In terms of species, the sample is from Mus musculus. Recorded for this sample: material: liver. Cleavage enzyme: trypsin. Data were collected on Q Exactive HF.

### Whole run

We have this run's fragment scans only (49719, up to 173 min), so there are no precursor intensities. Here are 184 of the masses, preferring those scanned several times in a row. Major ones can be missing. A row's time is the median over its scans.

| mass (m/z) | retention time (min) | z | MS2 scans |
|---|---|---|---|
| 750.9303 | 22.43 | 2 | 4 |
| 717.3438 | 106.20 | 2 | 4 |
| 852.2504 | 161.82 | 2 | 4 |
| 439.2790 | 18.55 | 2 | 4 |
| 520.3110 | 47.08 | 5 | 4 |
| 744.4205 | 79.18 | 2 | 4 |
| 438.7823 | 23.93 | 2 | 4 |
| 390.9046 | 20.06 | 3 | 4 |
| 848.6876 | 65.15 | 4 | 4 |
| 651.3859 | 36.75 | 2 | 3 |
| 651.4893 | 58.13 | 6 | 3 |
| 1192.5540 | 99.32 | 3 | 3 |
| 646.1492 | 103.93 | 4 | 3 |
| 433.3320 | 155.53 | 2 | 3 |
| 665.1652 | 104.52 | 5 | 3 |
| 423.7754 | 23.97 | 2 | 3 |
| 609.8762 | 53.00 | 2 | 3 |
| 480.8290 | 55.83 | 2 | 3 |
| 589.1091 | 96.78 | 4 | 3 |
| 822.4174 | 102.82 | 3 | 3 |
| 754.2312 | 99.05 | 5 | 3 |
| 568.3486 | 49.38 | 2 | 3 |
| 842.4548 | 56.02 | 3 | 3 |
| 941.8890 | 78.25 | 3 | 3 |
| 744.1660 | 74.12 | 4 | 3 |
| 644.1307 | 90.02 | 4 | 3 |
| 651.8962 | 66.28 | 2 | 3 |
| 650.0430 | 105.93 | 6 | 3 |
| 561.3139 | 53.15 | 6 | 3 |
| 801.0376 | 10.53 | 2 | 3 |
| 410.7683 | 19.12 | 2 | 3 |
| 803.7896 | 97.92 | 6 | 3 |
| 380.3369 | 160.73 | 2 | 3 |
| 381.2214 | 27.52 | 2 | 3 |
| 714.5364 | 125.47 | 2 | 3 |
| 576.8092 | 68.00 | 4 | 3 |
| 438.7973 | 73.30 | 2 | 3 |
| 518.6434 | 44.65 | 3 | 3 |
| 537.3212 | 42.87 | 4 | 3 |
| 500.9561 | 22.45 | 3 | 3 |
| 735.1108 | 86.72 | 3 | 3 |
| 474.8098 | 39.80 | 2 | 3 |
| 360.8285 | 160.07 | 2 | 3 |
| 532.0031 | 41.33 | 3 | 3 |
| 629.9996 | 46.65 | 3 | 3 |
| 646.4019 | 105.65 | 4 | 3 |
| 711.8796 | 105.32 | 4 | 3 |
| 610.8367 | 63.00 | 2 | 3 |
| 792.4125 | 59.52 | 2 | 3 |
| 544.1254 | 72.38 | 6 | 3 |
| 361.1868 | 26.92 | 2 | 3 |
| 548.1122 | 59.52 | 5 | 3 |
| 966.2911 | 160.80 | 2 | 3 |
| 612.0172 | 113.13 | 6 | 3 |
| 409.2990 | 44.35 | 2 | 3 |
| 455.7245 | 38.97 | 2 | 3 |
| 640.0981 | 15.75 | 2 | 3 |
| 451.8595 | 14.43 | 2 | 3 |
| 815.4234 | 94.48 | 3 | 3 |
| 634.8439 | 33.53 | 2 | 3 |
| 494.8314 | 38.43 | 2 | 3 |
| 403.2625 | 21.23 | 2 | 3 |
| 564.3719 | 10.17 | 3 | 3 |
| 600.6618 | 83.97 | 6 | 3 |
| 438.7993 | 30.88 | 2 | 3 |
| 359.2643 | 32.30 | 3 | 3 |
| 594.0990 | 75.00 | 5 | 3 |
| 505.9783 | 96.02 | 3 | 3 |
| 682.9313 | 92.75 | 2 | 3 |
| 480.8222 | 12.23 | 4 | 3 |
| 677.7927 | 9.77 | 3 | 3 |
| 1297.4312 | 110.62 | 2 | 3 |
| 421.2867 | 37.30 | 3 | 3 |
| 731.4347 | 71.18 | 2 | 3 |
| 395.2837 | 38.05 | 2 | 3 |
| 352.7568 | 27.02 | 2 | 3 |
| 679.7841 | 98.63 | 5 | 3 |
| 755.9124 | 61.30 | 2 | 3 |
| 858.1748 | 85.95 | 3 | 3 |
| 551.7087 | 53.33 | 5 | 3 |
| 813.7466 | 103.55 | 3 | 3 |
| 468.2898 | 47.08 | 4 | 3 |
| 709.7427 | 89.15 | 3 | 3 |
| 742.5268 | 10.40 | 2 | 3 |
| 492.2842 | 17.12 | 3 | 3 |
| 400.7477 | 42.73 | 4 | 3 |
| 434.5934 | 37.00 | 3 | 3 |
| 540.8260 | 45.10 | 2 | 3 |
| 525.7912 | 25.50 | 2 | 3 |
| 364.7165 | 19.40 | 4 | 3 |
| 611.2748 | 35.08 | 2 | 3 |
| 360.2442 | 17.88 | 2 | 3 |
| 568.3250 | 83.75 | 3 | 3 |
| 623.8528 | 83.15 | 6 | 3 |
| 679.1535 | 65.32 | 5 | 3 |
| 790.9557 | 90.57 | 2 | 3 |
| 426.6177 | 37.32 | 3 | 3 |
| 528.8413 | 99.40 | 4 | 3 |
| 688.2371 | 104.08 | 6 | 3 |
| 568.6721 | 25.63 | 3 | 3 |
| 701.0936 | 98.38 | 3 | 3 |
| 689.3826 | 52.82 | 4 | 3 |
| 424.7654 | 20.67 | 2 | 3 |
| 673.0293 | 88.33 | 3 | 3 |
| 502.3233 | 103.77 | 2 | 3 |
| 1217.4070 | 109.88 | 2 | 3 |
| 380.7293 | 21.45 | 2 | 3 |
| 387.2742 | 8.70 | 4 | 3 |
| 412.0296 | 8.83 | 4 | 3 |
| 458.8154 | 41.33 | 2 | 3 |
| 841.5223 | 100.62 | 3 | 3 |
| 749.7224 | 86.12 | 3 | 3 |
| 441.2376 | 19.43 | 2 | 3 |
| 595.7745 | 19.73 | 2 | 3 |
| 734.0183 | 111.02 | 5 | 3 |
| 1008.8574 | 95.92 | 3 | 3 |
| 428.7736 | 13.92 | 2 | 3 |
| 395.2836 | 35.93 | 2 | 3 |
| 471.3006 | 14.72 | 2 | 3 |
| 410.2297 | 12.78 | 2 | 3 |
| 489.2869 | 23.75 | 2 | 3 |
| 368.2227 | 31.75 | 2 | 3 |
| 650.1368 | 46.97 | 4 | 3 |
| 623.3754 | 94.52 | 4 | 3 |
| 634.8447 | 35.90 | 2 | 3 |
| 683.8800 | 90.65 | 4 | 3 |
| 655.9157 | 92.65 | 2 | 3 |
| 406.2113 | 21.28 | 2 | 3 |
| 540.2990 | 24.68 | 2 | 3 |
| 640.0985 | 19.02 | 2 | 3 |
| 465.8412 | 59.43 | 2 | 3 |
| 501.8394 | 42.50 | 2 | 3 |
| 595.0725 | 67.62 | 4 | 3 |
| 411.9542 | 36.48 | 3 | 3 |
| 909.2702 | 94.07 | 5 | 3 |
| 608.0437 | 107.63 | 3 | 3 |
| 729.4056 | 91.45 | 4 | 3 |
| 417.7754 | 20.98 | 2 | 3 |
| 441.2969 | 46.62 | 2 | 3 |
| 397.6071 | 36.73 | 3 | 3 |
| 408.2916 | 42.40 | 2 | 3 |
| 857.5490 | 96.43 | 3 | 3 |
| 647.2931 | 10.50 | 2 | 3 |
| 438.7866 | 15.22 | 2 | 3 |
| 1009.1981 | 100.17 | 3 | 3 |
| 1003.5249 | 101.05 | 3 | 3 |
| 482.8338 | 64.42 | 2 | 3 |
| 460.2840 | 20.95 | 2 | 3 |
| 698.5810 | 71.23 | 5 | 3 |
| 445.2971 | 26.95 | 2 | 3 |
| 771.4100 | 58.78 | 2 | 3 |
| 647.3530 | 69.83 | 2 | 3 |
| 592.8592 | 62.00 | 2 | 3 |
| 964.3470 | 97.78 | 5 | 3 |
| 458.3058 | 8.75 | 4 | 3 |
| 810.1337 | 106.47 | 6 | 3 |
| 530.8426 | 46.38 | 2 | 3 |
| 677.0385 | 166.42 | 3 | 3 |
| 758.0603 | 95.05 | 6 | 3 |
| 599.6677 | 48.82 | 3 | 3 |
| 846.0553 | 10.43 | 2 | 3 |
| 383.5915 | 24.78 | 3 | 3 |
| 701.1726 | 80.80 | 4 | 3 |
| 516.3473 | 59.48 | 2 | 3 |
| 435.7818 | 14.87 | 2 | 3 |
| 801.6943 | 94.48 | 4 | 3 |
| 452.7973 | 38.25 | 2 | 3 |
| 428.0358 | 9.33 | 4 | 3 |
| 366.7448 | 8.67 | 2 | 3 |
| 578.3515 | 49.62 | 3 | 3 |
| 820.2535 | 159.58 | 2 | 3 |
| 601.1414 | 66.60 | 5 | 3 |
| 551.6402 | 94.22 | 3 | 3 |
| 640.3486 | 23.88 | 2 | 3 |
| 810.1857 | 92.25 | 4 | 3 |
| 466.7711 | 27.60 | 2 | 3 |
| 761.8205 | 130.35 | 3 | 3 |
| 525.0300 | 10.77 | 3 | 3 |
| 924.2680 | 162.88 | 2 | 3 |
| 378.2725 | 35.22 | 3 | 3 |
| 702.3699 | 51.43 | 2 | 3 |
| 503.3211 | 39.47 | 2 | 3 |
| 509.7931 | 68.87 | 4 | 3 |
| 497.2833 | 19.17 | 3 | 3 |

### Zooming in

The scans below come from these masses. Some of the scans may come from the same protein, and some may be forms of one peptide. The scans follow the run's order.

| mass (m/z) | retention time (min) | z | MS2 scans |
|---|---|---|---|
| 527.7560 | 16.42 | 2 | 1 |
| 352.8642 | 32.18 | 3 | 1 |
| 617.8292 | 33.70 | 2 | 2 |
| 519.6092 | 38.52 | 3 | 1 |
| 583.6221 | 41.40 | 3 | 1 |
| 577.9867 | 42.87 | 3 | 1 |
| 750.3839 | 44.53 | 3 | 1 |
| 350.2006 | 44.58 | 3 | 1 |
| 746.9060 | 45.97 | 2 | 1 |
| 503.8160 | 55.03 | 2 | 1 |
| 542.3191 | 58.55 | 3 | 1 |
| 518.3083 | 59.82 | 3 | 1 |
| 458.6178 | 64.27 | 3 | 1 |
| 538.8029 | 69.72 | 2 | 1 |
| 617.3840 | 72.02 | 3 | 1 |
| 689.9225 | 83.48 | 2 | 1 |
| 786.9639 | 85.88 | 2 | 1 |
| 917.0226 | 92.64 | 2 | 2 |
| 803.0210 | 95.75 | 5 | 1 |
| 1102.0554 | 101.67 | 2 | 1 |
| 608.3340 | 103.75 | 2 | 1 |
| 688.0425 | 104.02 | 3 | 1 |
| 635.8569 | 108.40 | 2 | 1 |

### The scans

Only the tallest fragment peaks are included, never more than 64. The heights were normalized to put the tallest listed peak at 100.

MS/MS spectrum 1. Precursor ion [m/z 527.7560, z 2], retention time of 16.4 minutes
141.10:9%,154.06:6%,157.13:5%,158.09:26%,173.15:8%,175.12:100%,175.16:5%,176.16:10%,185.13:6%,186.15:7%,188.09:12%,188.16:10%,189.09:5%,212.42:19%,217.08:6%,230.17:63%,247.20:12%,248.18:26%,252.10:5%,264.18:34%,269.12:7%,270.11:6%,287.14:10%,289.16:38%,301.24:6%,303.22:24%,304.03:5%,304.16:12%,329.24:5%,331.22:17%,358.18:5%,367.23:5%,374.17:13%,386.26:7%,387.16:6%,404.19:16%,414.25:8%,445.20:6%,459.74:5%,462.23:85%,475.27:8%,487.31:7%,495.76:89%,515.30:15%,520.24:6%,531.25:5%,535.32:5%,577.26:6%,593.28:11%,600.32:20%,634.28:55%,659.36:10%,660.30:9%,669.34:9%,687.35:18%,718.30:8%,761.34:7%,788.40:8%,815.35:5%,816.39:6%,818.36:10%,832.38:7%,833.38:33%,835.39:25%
Peak assignments:
  175.12 y1
  304.16 y2
  462.23 y4
  577.26 y5
  331.22 b1
  593.28 b3
  158.09 y1-NH3
  287.14 y2-NH3
  374.17 y3-NH3
  445.20 y4-NH3
  660.30 y6-CH4SO
  414.25 b2-CH4SO
  600.32 b4-CH4SO
  687.35 b5-CH4SO
  816.39 b6-CH4SO
  303.22 a1
  495.76 parent-CH4SO++
  230.17 tag ion
Leading candidate: [TMT6plex]-TM[Oxidation]DASER
Match confidence: 99%

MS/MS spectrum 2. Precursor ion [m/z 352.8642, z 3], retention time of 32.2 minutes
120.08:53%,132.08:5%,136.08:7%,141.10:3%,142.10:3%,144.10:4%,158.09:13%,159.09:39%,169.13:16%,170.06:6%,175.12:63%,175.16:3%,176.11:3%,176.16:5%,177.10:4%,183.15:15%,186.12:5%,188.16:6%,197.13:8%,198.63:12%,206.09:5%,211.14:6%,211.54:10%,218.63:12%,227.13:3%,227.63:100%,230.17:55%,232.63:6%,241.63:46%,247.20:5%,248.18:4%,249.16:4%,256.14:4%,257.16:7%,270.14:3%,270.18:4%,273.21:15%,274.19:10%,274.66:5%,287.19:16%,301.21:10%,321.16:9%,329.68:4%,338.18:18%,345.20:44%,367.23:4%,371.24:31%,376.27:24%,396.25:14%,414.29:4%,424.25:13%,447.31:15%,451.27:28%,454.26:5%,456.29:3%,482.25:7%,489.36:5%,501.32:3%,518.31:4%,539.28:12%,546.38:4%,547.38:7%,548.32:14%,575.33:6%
Peak assignments:
  175.12 y1
  274.19 y2
  371.24 y3
  186.12 y3++
  518.31 y4
  575.33 y5
  345.20 b1
  482.25 b2
  241.63 b2++
  539.28 b3
  270.14 b3++
  158.09 y1-NH3
  257.16 y2-NH3
  232.63 b2-H2O++
  454.26 a2
  120.08 imm(F)
  230.17 tag ion
Leading candidate: [TMT6plex]-DHGFPVR
Match confidence: 99%

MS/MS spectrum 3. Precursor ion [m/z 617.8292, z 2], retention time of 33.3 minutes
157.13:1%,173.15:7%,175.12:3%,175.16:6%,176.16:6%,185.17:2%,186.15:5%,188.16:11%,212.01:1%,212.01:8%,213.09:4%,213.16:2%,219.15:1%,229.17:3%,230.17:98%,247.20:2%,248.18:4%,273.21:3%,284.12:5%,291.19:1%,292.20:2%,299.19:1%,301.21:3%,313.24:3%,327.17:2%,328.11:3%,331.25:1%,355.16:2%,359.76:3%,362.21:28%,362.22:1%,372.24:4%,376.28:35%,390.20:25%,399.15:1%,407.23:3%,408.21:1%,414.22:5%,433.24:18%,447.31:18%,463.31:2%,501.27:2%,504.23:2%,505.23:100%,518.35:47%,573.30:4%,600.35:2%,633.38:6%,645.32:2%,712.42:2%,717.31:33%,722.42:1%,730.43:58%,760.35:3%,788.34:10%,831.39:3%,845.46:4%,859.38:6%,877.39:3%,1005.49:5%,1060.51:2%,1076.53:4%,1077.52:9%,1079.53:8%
Peak assignments:
  376.28 y1
  447.31 y2
  518.35 y3
  633.38 y4
  730.43 y5
  845.46 y6
  390.20 b1
  505.23 b2
  717.31 b4
  788.34 b5
  859.38 b6
  712.42 y5-H2O
  362.21 a1
  760.35 a5
  831.39 a6
  213.09 internal DP
  284.12 internal PDA
  328.11 internal DPD
  355.16 internal PDAA
  399.15 internal DPDA
  230.17 tag ion
Leading candidate: [TMT6plex]-C[Carbamidomethyl]DPDAAK[TMT6plex]
Match confidence: 99%

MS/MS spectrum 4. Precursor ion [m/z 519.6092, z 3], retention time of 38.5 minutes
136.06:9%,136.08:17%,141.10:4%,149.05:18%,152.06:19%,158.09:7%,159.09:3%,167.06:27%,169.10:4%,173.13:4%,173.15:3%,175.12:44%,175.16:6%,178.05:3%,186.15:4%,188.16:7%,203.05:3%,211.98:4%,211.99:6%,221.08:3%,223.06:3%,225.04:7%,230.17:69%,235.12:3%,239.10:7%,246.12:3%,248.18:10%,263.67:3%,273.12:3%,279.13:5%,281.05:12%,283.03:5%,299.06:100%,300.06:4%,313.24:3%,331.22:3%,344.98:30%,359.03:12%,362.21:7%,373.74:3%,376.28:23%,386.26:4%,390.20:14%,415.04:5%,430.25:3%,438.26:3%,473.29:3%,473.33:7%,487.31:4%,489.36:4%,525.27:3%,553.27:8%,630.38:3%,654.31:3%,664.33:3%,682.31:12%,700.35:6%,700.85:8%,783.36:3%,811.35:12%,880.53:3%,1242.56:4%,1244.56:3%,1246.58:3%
Peak assignments:
  175.12 y1
  373.74 y4++
  438.26 y5++
  390.20 b1
  553.27 b2
  682.31 b3
  811.35 b4
  158.09 y1-NH3
  273.12 y2-NH3
  630.38 y3-NH3
  362.21 a1
  525.27 a2
  654.31 a3
  783.36 a4
  136.08 imm(Y)
  230.17 tag ion
Leading candidate: [TMT6plex]-C[Carbamidomethyl]YEEVK[TMT6plex]DR
Match confidence: 98%

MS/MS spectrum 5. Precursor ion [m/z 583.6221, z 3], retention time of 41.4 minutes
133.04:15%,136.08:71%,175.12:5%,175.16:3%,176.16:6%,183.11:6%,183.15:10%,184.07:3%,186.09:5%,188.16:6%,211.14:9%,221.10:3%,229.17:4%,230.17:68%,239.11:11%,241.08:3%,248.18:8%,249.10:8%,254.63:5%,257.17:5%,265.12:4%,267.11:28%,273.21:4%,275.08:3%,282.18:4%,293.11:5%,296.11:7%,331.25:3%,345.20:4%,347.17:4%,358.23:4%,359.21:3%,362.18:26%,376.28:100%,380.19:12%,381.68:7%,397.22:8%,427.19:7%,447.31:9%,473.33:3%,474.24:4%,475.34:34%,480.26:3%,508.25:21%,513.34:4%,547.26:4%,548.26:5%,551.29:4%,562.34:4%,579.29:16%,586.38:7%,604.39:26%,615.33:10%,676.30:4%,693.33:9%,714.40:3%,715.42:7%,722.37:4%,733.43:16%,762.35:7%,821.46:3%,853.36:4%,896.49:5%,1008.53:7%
Peak assignments:
  376.28 y1
  475.34 y2
  604.39 y3
  733.43 y4
  896.49 y5
  267.11 b2
  380.19 b3
  508.25 b4
  254.63 b4++
  579.29 b5
  693.33 b6
  347.17 b6++
  853.36 b7
  427.19 b7++
  586.38 y3-H2O
  715.42 y4-H2O
  249.10 b2-H2O
  362.18 b3-H2O
  676.30 b6-NH3
  239.11 a2
  480.26 a4
  551.29 a5
  186.09 internal AN
  265.12 internal YE-CO
  275.08 internal NC[Carbamidomethyl]
  293.11 internal YE
  133.04 imm(C(cam))
  136.08 imm(Y)
  230.17 tag ion
Leading candidate: HELQANC[Carbamidomethyl]YEEVK[TMT6plex]
Match confidence: 99%

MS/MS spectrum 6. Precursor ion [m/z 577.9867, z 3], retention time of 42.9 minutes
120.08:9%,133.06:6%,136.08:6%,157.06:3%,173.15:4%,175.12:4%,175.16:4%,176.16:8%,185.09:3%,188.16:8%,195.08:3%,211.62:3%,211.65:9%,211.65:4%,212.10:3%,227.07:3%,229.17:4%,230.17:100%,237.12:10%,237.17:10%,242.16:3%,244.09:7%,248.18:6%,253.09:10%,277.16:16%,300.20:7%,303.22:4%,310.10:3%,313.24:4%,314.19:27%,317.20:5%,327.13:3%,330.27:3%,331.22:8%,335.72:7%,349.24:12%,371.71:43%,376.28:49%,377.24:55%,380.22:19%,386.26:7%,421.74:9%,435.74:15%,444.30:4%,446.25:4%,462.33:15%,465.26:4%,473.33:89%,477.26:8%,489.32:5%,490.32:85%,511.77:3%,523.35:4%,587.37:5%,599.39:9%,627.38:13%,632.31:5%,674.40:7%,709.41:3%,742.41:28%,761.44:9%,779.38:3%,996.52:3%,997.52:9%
Peak assignments:
  376.28 y1
  473.33 y2
  237.17 y2++
  587.37 y3
  674.40 y4
  761.44 y5
  377.24 b1
  490.32 b2
  627.38 b3
  314.19 b3++
  742.41 b4
  371.71 b4++
  435.74 b5++
  477.26 b6-H2O++
  349.24 a1
  462.33 a2
  599.39 a3
  212.10 internal NP
  244.09 internal DQ
  253.09 internal HD
  120.08 imm(F)
  230.17 tag ion
Leading candidate: [TMT6plex]-FIHDQTSSNPK[TMT6plex]
Match confidence: 99%

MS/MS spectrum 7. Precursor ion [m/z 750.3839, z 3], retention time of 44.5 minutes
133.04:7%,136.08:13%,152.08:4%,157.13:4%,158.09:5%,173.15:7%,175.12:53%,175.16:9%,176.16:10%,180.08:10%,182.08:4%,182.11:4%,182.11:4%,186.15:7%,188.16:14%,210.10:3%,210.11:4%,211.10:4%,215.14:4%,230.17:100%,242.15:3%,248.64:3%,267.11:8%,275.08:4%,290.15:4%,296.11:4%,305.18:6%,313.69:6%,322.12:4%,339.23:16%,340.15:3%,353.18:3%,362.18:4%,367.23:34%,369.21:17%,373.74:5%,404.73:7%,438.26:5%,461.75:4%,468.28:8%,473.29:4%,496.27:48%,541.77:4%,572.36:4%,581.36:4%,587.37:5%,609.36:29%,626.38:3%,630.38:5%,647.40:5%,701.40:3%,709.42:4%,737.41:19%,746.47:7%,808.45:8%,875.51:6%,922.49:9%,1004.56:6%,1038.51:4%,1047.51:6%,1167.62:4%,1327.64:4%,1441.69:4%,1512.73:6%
Against scan 4, this peptide measures about 692.32 Da heavier. The peaks in common include that scan's y1, y4++ and y5++.
Peak assignments:
  175.12 y1
  290.15 y2
  647.40 y3
  746.47 y4
  373.74 y4++
  875.51 y5
  438.26 y5++
  1004.56 y6
  1167.62 y7
  1327.64 y8
  1441.69 y9
  1512.73 y10
  367.23 b1
  496.27 b2
  248.64 b2++
  609.36 b3
  305.18 b3++
  737.41 b4
  369.21 b4++
  808.45 b5
  404.73 b5++
  922.49 b6
  461.75 b6++
  541.77 b7++
  158.09 y1-NH3
  630.38 y3-NH3
  339.23 a1
  468.28 a2
  581.36 a3
  709.42 a4
  242.15 internal LQ
  275.08 internal NC[Carbamidomethyl]
  473.29 internal K[TMT6plex]D
  572.36 internal VK[TMT6plex]D
  701.40 internal EVK[TMT6plex]D
  133.04 imm(C(cam))
  136.08 imm(Y)
  230.17 tag ion
Leading candidate: [TMT6plex]-HELQANC[Carbamidomethyl]YEEVK[TMT6plex]DR
Match confidence: 99%

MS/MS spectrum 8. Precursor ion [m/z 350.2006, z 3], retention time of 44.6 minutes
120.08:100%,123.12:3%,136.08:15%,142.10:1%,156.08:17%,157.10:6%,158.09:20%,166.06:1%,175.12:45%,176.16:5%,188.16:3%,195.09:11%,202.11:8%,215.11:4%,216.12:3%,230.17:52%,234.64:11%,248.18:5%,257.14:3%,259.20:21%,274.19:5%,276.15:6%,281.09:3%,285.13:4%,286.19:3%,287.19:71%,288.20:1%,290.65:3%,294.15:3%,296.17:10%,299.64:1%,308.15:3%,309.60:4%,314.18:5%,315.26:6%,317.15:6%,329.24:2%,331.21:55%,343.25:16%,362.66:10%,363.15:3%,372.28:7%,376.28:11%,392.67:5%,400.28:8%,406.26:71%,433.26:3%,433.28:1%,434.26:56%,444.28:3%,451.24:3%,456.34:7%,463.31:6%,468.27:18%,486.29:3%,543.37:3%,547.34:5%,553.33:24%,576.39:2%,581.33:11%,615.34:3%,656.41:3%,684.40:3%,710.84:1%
Peak assignments:
  175.12 y1
  274.19 y2
  331.21 y3
  468.27 y4
  234.64 y4++
  615.34 y5
  287.19 b1
  434.26 b2
  581.33 b3
  158.09 y1-NH3
  314.18 y3-NH3
  451.24 y4-NH3
  259.20 a1
  406.26 a2
  553.33 a3
  157.10 internal GV
  195.09 internal HG
  257.14 internal FH-CO
  285.13 internal FH
  294.15 internal HGV
  120.08 imm(F)
  230.17 tag ion
Leading candidate: [TMT6plex]-GFFHGVR
Match confidence: 99%

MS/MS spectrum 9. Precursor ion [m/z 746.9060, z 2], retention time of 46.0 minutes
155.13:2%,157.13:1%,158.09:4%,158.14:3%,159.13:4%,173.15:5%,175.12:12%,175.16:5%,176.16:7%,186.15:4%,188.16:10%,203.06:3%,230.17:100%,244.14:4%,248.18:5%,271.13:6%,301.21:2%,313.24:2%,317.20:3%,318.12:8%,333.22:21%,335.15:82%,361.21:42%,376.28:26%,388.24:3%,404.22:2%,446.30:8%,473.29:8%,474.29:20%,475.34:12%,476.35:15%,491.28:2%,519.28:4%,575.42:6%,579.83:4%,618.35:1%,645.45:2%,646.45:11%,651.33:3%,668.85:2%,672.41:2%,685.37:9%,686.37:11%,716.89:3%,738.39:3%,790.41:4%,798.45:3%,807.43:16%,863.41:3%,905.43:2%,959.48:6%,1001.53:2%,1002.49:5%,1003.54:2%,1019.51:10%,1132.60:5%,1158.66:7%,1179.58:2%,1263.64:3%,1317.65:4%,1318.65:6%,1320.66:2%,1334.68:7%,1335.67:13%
Peak assignments:
  175.12 y1
  335.15 y2
  807.43 y4
  404.22 y4++
  1019.51 y6
  1132.60 y7
  361.21 b1
  474.29 b2
  686.37 b4
  1158.66 b6
  579.83 b6++
  158.09 y1-NH3
  318.12 y2-NH3
  790.41 y4-NH3
  905.43 y5-NH3
  1002.49 y6-NH3
  651.33 b7-NH3++
  333.22 a1
  446.30 a2
  738.39 parent-NH3++
  473.29 internal DK[TMT6plex]
  685.37 internal PDK[TMT6plex]D
  230.17 tag ion
Leading candidate: [TMT6plex]-MLPDK[TMT6plex]DC[Carbamidomethyl]R
Match confidence: 99%

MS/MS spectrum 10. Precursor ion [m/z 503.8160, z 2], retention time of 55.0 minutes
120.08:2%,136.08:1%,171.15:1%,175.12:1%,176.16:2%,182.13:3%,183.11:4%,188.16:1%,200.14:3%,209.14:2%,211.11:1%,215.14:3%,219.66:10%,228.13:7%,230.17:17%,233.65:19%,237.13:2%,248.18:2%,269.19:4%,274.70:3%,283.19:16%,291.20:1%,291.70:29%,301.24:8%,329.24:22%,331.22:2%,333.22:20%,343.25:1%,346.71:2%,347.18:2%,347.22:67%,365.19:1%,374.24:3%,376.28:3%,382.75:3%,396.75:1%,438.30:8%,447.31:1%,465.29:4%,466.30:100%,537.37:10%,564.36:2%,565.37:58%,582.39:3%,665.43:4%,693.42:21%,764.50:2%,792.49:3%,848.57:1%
Peak assignments:
  215.14 y2
  329.24 b1
  466.30 b2
  565.37 b3
  693.42 b4
  347.22 b4++
  792.49 b5
  396.75 b5++
  301.24 a1
  438.30 a2
  537.37 a3
  665.43 a4
  764.50 a5
  200.14 internal VQ-CO
  209.14 internal HV-CO
  228.13 internal VQ
  237.13 internal HV
  365.19 internal HVQ
  230.17 tag ion
Leading candidate: [TMT6plex]-VHVQVVP
Match confidence: 85%

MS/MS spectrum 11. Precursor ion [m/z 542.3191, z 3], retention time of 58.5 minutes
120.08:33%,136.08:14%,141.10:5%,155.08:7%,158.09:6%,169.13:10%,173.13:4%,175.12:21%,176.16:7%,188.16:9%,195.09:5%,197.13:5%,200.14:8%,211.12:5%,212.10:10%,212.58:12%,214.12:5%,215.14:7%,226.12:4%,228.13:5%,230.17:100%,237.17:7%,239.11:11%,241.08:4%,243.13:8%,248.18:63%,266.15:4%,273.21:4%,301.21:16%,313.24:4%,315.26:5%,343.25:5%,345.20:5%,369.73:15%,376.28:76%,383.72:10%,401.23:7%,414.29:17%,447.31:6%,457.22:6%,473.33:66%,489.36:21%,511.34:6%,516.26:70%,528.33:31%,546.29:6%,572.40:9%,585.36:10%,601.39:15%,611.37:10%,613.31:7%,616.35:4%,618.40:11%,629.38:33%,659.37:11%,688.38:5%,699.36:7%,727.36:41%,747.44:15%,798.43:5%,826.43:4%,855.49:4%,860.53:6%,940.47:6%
Peak assignments:
  376.28 y1
  473.33 y2
  237.17 y2++
  572.40 y3
  401.23 b2
  516.26 b3
  613.31 b4
  727.36 b5
  826.43 b6
  940.47 b7
  699.36 a5
  798.43 a6
  230.17 tag ion
Leading candidate: [TMT6plex]-GNDPNVNIVPK[TMT6plex]
Match confidence: 99%

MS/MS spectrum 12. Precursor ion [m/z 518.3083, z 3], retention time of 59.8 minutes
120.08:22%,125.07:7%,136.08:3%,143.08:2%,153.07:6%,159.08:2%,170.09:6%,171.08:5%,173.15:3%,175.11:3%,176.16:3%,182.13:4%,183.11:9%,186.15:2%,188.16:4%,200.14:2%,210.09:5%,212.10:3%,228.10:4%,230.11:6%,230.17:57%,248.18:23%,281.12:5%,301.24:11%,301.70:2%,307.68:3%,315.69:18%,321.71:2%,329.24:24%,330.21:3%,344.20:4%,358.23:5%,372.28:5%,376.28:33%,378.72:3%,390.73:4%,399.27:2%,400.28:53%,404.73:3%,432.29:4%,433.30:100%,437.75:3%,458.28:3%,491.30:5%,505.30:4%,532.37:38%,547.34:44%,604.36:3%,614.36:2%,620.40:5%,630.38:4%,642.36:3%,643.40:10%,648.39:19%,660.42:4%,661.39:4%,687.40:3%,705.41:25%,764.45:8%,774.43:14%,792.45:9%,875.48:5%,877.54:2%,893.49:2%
Peak assignments:
  376.28 y1
  433.30 y2
  532.37 y3
  660.42 y4
  329.24 b1
  400.28 b2
  547.34 b3
  648.39 b4
  705.41 b5
  792.45 b6
  893.49 b7
  643.40 y4-NH3
  630.38 b4-H2O
  687.40 b5-H2O
  774.43 b6-H2O
  875.48 b7-H2O
  301.24 a1
  372.28 a2
  620.40 a4
  764.45 a6
  159.08 internal TG
  212.10 internal TQ-H2O
  230.11 internal TQ
  120.08 imm(F)
  230.17 tag ion
Leading candidate: [TMT6plex]-VAFTGSTQVGK[TMT6plex]
Match confidence: 99%

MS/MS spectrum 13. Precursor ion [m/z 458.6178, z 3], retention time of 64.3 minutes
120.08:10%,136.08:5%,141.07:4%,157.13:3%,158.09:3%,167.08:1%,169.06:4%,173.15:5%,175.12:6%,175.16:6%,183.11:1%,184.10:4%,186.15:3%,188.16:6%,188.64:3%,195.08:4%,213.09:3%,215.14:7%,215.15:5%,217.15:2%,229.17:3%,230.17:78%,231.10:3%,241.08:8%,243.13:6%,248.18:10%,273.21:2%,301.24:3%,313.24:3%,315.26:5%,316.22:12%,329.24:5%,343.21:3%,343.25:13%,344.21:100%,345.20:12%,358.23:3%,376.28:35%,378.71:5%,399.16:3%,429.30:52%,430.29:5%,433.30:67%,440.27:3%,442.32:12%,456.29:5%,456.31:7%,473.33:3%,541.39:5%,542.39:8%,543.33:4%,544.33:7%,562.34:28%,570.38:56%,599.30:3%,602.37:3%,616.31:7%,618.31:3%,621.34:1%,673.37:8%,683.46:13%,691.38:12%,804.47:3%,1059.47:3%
Peak assignments:
  376.28 y1
  188.64 y1++
  433.30 y2
  217.15 y2++
  562.34 y3
  691.38 y4
  804.47 y5
  344.21 b1
  570.38 b3
  683.46 b4
  544.33 y3-H2O
  673.37 y4-H2O
  440.27 b2-NH3
  316.22 a1
  429.30 a2
  542.39 a3
  215.14 internal LE-CO
  243.13 internal LE
  230.17 tag ion
Leading candidate: [TMT6plex]-NIILEEGK[TMT6plex]
Match confidence: 99%

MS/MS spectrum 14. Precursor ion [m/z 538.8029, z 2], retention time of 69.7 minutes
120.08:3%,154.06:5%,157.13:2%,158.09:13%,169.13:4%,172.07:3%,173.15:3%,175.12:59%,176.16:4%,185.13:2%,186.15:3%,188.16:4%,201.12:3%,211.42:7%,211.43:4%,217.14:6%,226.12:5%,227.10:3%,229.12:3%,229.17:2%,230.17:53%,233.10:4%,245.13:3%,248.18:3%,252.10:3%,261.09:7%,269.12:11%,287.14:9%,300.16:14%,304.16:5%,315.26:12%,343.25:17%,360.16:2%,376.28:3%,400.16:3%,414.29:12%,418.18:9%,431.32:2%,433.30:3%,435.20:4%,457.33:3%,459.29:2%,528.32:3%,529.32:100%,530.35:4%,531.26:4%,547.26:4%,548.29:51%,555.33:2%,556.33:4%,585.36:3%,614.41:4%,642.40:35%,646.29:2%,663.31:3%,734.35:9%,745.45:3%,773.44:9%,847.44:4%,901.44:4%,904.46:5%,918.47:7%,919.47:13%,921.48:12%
Peak assignments:
  175.12 y1
  304.16 y2
  435.20 y3
  548.29 y4
  663.31 y5
  734.35 y6
  343.25 b1
  414.29 b2
  529.32 b3
  642.40 b4
  773.44 b5
  158.09 y1-NH3
  287.14 y2-NH3
  418.18 y3-NH3
  531.26 y4-NH3
  646.29 y5-NH3
  315.26 a1
  614.41 a4
  745.45 a5
  201.12 internal DL-CO
  217.14 internal LM-CO
  229.12 internal DL
  233.10 internal ME-CO
  245.13 internal LM
  261.09 internal ME
  300.16 internal ADL
  360.16 internal DLM
  230.17 tag ion
Leading candidate: [TMT6plex]-LADLMER
Match confidence: 99%

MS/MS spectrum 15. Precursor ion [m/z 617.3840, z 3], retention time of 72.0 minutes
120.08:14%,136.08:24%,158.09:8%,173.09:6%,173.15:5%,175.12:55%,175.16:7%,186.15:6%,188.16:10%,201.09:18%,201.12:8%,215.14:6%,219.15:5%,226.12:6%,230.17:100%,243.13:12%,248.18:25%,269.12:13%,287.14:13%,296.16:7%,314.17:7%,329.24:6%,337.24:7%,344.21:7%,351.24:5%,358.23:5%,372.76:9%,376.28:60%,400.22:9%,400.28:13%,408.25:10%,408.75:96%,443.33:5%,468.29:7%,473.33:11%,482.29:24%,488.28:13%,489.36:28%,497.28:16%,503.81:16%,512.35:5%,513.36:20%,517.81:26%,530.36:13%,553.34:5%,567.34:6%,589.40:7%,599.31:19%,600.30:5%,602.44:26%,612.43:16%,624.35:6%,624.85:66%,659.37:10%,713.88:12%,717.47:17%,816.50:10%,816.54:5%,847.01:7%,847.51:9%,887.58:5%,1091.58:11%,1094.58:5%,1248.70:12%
Peak assignments:
  376.28 y1
  489.36 y2
  602.44 y3
  717.47 y4
  816.54 y5
  887.58 y6
  344.21 b1
  351.24 b2++
  816.50 b3
  408.75 b3++
  482.29 b4++
  517.81 b5++
  567.34 b6++
  1248.70 b7
  624.85 b7++
  120.08 imm(F)
  230.17 tag ion
Leading candidate: [TMT6plex]-NK[TMT6plex]DFAVDIIK[TMT6plex]
Match confidence: 99%

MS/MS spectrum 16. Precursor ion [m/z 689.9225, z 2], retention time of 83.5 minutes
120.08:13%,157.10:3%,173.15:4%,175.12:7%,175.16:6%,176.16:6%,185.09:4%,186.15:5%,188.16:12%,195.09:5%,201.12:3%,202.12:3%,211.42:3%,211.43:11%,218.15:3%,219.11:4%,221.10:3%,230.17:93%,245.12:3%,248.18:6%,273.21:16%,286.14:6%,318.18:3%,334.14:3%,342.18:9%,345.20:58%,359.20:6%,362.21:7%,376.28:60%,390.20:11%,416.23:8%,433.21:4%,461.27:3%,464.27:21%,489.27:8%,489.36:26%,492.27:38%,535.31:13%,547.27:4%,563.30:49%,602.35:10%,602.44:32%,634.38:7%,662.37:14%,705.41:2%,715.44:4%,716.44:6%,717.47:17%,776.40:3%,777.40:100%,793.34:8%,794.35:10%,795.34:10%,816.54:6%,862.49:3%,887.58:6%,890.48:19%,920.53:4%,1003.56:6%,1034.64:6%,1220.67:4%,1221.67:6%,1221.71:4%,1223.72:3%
Against scan 15, the neutral mass is about 471.30 Da lighter. Recurring here: scan 15's y1, y2, y3, y4, y5 and y6. Moved by the same mass: scan 15's b3 to 345.20 (b1 here), b7 to 777.40 (b5 here).
Peak assignments:
  376.28 y1
  489.36 y2
  602.44 y3
  717.47 y4
  816.54 y5
  887.58 y6
  1034.64 y7
  345.20 b1
  492.27 b2
  563.30 b3
  662.37 b4
  777.40 b5
  890.48 b6
  1003.56 b7
  464.27 a2
  535.31 a3
  634.38 a4
  862.49 a6
  219.11 internal FA
  286.14 internal AVD
  318.18 internal FAV
  433.21 internal FAVD
  120.08 imm(F)
  230.17 tag ion
Leading candidate: [TMT6plex]-DFAVDIIK[TMT6plex]
Match confidence: 99%

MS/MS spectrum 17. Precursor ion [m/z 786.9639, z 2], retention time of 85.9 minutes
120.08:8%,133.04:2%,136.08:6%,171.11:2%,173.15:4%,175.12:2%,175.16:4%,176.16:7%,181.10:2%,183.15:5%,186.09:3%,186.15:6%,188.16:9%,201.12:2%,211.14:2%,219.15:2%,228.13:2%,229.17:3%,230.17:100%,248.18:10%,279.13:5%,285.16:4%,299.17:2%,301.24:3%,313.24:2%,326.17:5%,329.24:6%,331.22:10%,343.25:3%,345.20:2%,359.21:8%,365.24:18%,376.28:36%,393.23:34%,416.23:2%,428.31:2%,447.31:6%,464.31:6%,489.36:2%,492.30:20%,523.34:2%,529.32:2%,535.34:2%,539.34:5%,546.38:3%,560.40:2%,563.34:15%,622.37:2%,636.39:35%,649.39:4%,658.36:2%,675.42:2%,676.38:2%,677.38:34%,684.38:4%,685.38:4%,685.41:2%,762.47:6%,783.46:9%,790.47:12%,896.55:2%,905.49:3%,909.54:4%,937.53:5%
Peak assignments:
  376.28 y1
  539.34 y2
  636.39 y3
  783.46 y4
  896.55 y5
  393.23 b1
  492.30 b2
  563.34 b3
  677.38 b4
  790.47 b5
  937.53 b6
  365.24 a1
  464.31 a2
  535.34 a3
  649.39 a4
  762.47 a5
  909.54 a6
  171.11 internal VA
  186.09 internal AN
  228.13 internal NL
  285.16 internal VAN
  299.17 internal ANL
  120.08 imm(F)
  136.08 imm(Y)
  230.17 tag ion
Leading candidate: [TMT6plex]-YVANLFPYK[TMT6plex]
Match confidence: 99%

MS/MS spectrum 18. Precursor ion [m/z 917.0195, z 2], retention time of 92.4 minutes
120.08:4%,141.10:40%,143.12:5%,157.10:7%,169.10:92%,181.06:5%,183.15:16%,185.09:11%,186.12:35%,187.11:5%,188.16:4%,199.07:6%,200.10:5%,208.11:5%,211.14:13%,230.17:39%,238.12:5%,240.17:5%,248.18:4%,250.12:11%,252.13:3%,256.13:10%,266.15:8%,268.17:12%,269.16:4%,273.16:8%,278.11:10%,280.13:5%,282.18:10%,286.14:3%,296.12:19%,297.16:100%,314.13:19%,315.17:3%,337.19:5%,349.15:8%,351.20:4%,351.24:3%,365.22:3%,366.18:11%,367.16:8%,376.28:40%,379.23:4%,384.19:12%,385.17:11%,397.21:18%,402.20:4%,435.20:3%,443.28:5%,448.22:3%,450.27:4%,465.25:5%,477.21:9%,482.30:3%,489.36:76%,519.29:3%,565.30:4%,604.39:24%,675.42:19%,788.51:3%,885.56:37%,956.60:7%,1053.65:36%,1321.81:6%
Peak assignments:
  376.28 y1
  489.36 y2
  604.39 y3
  675.42 y4
  788.51 y5
  885.56 y6
  956.60 y7
  1053.65 y8
  314.13 b3
  385.17 b4
  199.07 b2-H2O
  296.12 b3-H2O
  367.16 b4-H2O
  286.14 a3
  238.12 internal SPA-H2O
  256.13 internal SPA
  266.15 internal PAP
  268.17 internal PAV
  282.18 internal APL
  297.16 internal PAQ
  365.22 internal PAVP
  379.23 internal PAPL
  384.19 internal SPAQ
  397.21 internal PLAD
  450.27 internal PAPLA
  465.25 internal PAQPA
  565.30 internal PAPLAD
  230.17 tag ion
Leading candidate: [Acetyl]-SSPAQPAVPAPLADLK[TMT6plex]
Match confidence: 99%

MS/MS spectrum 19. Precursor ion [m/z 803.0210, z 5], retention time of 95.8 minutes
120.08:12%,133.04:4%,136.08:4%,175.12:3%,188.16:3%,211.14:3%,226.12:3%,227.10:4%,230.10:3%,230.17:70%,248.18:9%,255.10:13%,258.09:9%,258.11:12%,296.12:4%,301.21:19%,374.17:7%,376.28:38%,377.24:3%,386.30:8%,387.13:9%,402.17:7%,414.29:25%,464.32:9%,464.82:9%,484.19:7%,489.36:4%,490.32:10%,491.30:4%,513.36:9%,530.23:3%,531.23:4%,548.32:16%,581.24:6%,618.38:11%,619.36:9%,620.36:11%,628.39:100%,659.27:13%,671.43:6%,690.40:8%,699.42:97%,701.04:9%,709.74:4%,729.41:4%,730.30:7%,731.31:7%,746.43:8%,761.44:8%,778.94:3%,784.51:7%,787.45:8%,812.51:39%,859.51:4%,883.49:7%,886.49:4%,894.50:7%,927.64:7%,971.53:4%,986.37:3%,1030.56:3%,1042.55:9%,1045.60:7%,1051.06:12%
Peak assignments:
  490.32 y2
  618.38 y3
  746.43 y4
  883.49 y5
  1030.56 y6
  787.45 y8++
  894.50 y10++
  1051.06 y13++
  701.04 y13+++
  301.21 b1
  414.29 b2
  513.36 b3
  628.39 b4
  699.42 b5
  812.51 b6
  729.41 y4-NH3
  778.94 y8-NH3++
  1042.55 y13-NH3++
  386.30 a2
  671.43 a5
  784.51 a6
  211.14 internal LP
  230.10 internal PC[Carbamidomethyl]-CO
  258.09 internal PC[Carbamidomethyl]
  387.13 internal PC[Carbamidomethyl]E
  484.19 internal PPC[Carbamidomethyl]E
  581.24 internal PPPC[Carbamidomethyl]E
  120.08 imm(F)
  133.04 imm(C(cam))
  230.17 tag ion
Leading candidate: [TMT6plex]-AIVDALPPPC[Carbamidomethyl]ESAC[Carbamidomethyl]SLPTDVDK[TMT6plex]WFHQQK[TMT6plex]N
Match confidence: 99%

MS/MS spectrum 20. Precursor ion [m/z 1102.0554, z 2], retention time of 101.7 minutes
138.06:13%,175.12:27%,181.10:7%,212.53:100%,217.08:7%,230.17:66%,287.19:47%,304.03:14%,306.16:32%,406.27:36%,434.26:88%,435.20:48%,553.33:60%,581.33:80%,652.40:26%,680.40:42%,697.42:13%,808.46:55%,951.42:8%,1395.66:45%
Peak assignments:
  175.12 y1
  306.16 y2
  435.20 y3
  951.42 y8
  1395.66 y12
  287.19 b1
  434.26 b2
  581.33 b3
  680.40 b4
  808.46 b5
  406.27 a2
  553.33 a3
  652.40 a4
  217.08 internal TD
  230.17 tag ion
Leading candidate: [TMT6plex]-GFFVQPTVFSNVTDEMR
Match confidence: 99%

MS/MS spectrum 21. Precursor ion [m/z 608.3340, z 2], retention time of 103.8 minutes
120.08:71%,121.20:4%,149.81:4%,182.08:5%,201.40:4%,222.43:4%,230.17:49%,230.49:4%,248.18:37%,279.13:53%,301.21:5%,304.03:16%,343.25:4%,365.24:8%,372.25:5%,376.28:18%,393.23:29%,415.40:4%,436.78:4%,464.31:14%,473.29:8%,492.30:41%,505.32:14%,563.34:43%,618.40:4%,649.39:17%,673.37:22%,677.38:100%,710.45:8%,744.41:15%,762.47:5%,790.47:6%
Compared with scan 17, this peptide measures about 357.26 Da lighter. The peaks in common include that scan's b1, b2, b3, b4 and b5. Moved by the same mass: that scan's y2 to 182.08 (y1 here), y3 to 279.13 (y2 here).
Peak assignments:
  182.08 y1
  279.13 y2
  393.23 b1
  492.30 b2
  563.34 b3
  677.38 b4
  790.47 b5
  365.24 a1
  464.31 a2
  649.39 a4
  762.47 a5
  120.08 imm(F)
  230.17 tag ion
Leading candidate: [TMT6plex]-YVANLFPY
Match confidence: 99%

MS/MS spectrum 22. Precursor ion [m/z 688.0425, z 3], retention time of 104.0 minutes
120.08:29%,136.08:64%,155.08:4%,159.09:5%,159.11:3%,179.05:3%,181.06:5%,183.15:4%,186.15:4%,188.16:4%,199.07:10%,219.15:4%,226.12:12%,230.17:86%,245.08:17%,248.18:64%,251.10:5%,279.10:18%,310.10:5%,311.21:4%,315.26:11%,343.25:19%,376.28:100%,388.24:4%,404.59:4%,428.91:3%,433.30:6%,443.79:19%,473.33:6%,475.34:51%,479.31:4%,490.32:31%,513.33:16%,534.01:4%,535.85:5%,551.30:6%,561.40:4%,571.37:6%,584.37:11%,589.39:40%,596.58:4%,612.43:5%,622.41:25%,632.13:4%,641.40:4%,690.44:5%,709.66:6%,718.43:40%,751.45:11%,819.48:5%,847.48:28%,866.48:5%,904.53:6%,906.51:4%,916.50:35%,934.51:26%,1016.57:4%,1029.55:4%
Peak assignments:
  376.28 y1
  475.34 y2
  622.41 y3
  751.45 y4
  866.48 y5
  1029.55 y6
  343.25 b1
  490.32 b2
  589.39 b3
  718.43 b4
  847.48 b5
  934.51 b6
  916.50 b6-H2O
  315.26 a1
  561.40 a3
  690.44 a4
  819.48 a5
  906.51 a6
  245.08 internal DE
  251.10 internal YD-CO
  279.10 internal YD
  120.08 imm(F)
  136.08 imm(Y)
  230.17 tag ion
Leading candidate: [TMT6plex]-IFVEESVYDEFVK[TMT6plex]
Match confidence: 99%

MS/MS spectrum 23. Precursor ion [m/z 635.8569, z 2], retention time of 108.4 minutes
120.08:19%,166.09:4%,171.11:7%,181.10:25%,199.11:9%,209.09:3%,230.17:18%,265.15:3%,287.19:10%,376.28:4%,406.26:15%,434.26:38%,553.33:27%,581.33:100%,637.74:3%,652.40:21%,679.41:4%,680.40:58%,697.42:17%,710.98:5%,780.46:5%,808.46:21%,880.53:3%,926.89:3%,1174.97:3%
Relative to scan 20, this peptide measures about 932.40 Da lighter. Recurring here: scan 20's b1, b2, b3, b4 and b5.
Peak assignments:
  166.09 y1
  265.15 y2
  287.19 b1
  434.26 b2
  581.33 b3
  680.40 b4
  808.46 b5
  406.26 a2
  553.33 a3
  652.40 a4
  780.46 a5
  171.11 internal PT-CO
  181.10 internal PT-H2O
  199.11 internal PT
  120.08 imm(F)
  230.17 tag ion
Leading candidate: [TMT6plex]-GFFVQPTVF
Match confidence: 99%

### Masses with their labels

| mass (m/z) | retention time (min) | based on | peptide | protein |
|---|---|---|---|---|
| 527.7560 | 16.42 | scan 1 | [TMT6plex]-TM[Oxidation]DASER | Aldh1a1 (or a close relative) |
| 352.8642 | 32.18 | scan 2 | [TMT6plex]-DHGFPVR | Suox |
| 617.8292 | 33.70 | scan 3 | [TMT6plex]-C[Carbamidomethyl]DPDAAK[TMT6plex] | Ppa1 |
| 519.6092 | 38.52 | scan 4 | [TMT6plex]-C[Carbamidomethyl]YEEVK[TMT6plex]DR | Cfl1 |
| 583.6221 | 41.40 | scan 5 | HELQANC[Carbamidomethyl]YEEVK[TMT6plex] | Cfl1 |
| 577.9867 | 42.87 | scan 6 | [TMT6plex]-FIHDQTSSNPK[TMT6plex] | Slc25a1 |
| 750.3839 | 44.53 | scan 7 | [TMT6plex]-HELQANC[Carbamidomethyl]YEEVK[TMT6plex]DR | Cfl1 |
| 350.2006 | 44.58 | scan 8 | [TMT6plex]-GFFHGVR | Slc25a1 |
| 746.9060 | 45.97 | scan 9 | [TMT6plex]-MLPDK[TMT6plex]DC[Carbamidomethyl]R | Cfl1 |
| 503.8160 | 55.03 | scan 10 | [TMT6plex]-VHVQVVP | Suox |
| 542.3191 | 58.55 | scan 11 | [TMT6plex]-GNDPNVNIVPK[TMT6plex] | Prrc2c |
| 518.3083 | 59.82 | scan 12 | [TMT6plex]-VAFTGSTQVGK[TMT6plex] | Aldh1a1 |
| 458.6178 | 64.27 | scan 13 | [TMT6plex]-NIILEEGK[TMT6plex] | Cfl1 |
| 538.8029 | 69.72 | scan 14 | [TMT6plex]-LADLMER | Aldh1a1 (or a close relative) |
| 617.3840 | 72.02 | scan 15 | [TMT6plex]-NK[TMT6plex]DFAVDIIK[TMT6plex] | Ppa1 |
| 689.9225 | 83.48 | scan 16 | [TMT6plex]-DFAVDIIK[TMT6plex] | Ppa1 |
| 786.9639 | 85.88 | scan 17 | [TMT6plex]-YVANLFPYK[TMT6plex] | Ppa1 |
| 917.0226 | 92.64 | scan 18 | [Acetyl]-SSPAQPAVPAPLADLK[TMT6plex] | Aldh1a1 |
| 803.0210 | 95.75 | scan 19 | [TMT6plex]-AIVDALPPPC[Carbamidomethyl]ESAC[Carbamidomethyl]SLPTDVDK[TMT6plex]WFHQQK[TMT6plex]N | Ppa1 |
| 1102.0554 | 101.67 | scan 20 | [TMT6plex]-GFFVQPTVFSNVTDEMR | Aldh1a1 (or a close relative) |
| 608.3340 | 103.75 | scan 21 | [TMT6plex]-YVANLFPY | Ppa1 |
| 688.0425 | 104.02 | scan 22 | [TMT6plex]-IFVEESVYDEFVK[TMT6plex] | Aldh1a1 |
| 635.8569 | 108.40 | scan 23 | [TMT6plex]-GFFVQPTVF | Aldh1a1 (or a close relative) |

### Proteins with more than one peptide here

- Scans 1, 12, 14, 18, 20, 22 and 23: 7 peptides of Aldehyde dehydrogenase 1A1 (Aldh1a1, P24549). These scans cover residues 2-17, 79-85, 92-98, 242-252, 309-321 and 379-395 of its 501 residues. 4 of the peptides could also come from a close relative.
- Scans 2 and 10: 2 peptides of Sulfite oxidase, mitochondrial (Suox, Q8R086). These scans cover residues 361-367 and 540-546 of its 546 residues.
- Scans 3, 15, 16, 17, 19 and 21: 6 peptides of Inorganic pyrophosphatase (Ppa1, Q9D819). These scans cover residues 80-88, 212-221 and 254-289 of its 289 residues.
- Scans 4, 5, 7, 9 and 13: 5 peptides of Cofilin-1 (Cfl1, P18760). These scans cover residues 46-53, 74-81 and 133-146 of its 166 residues.
- Scans 6 and 8: 2 peptides of Tricarboxylate transport protein, mitochondrial (Slc25a1, Q8JZU2). These scans cover residues 150-160 and 163-169 of its 311 residues.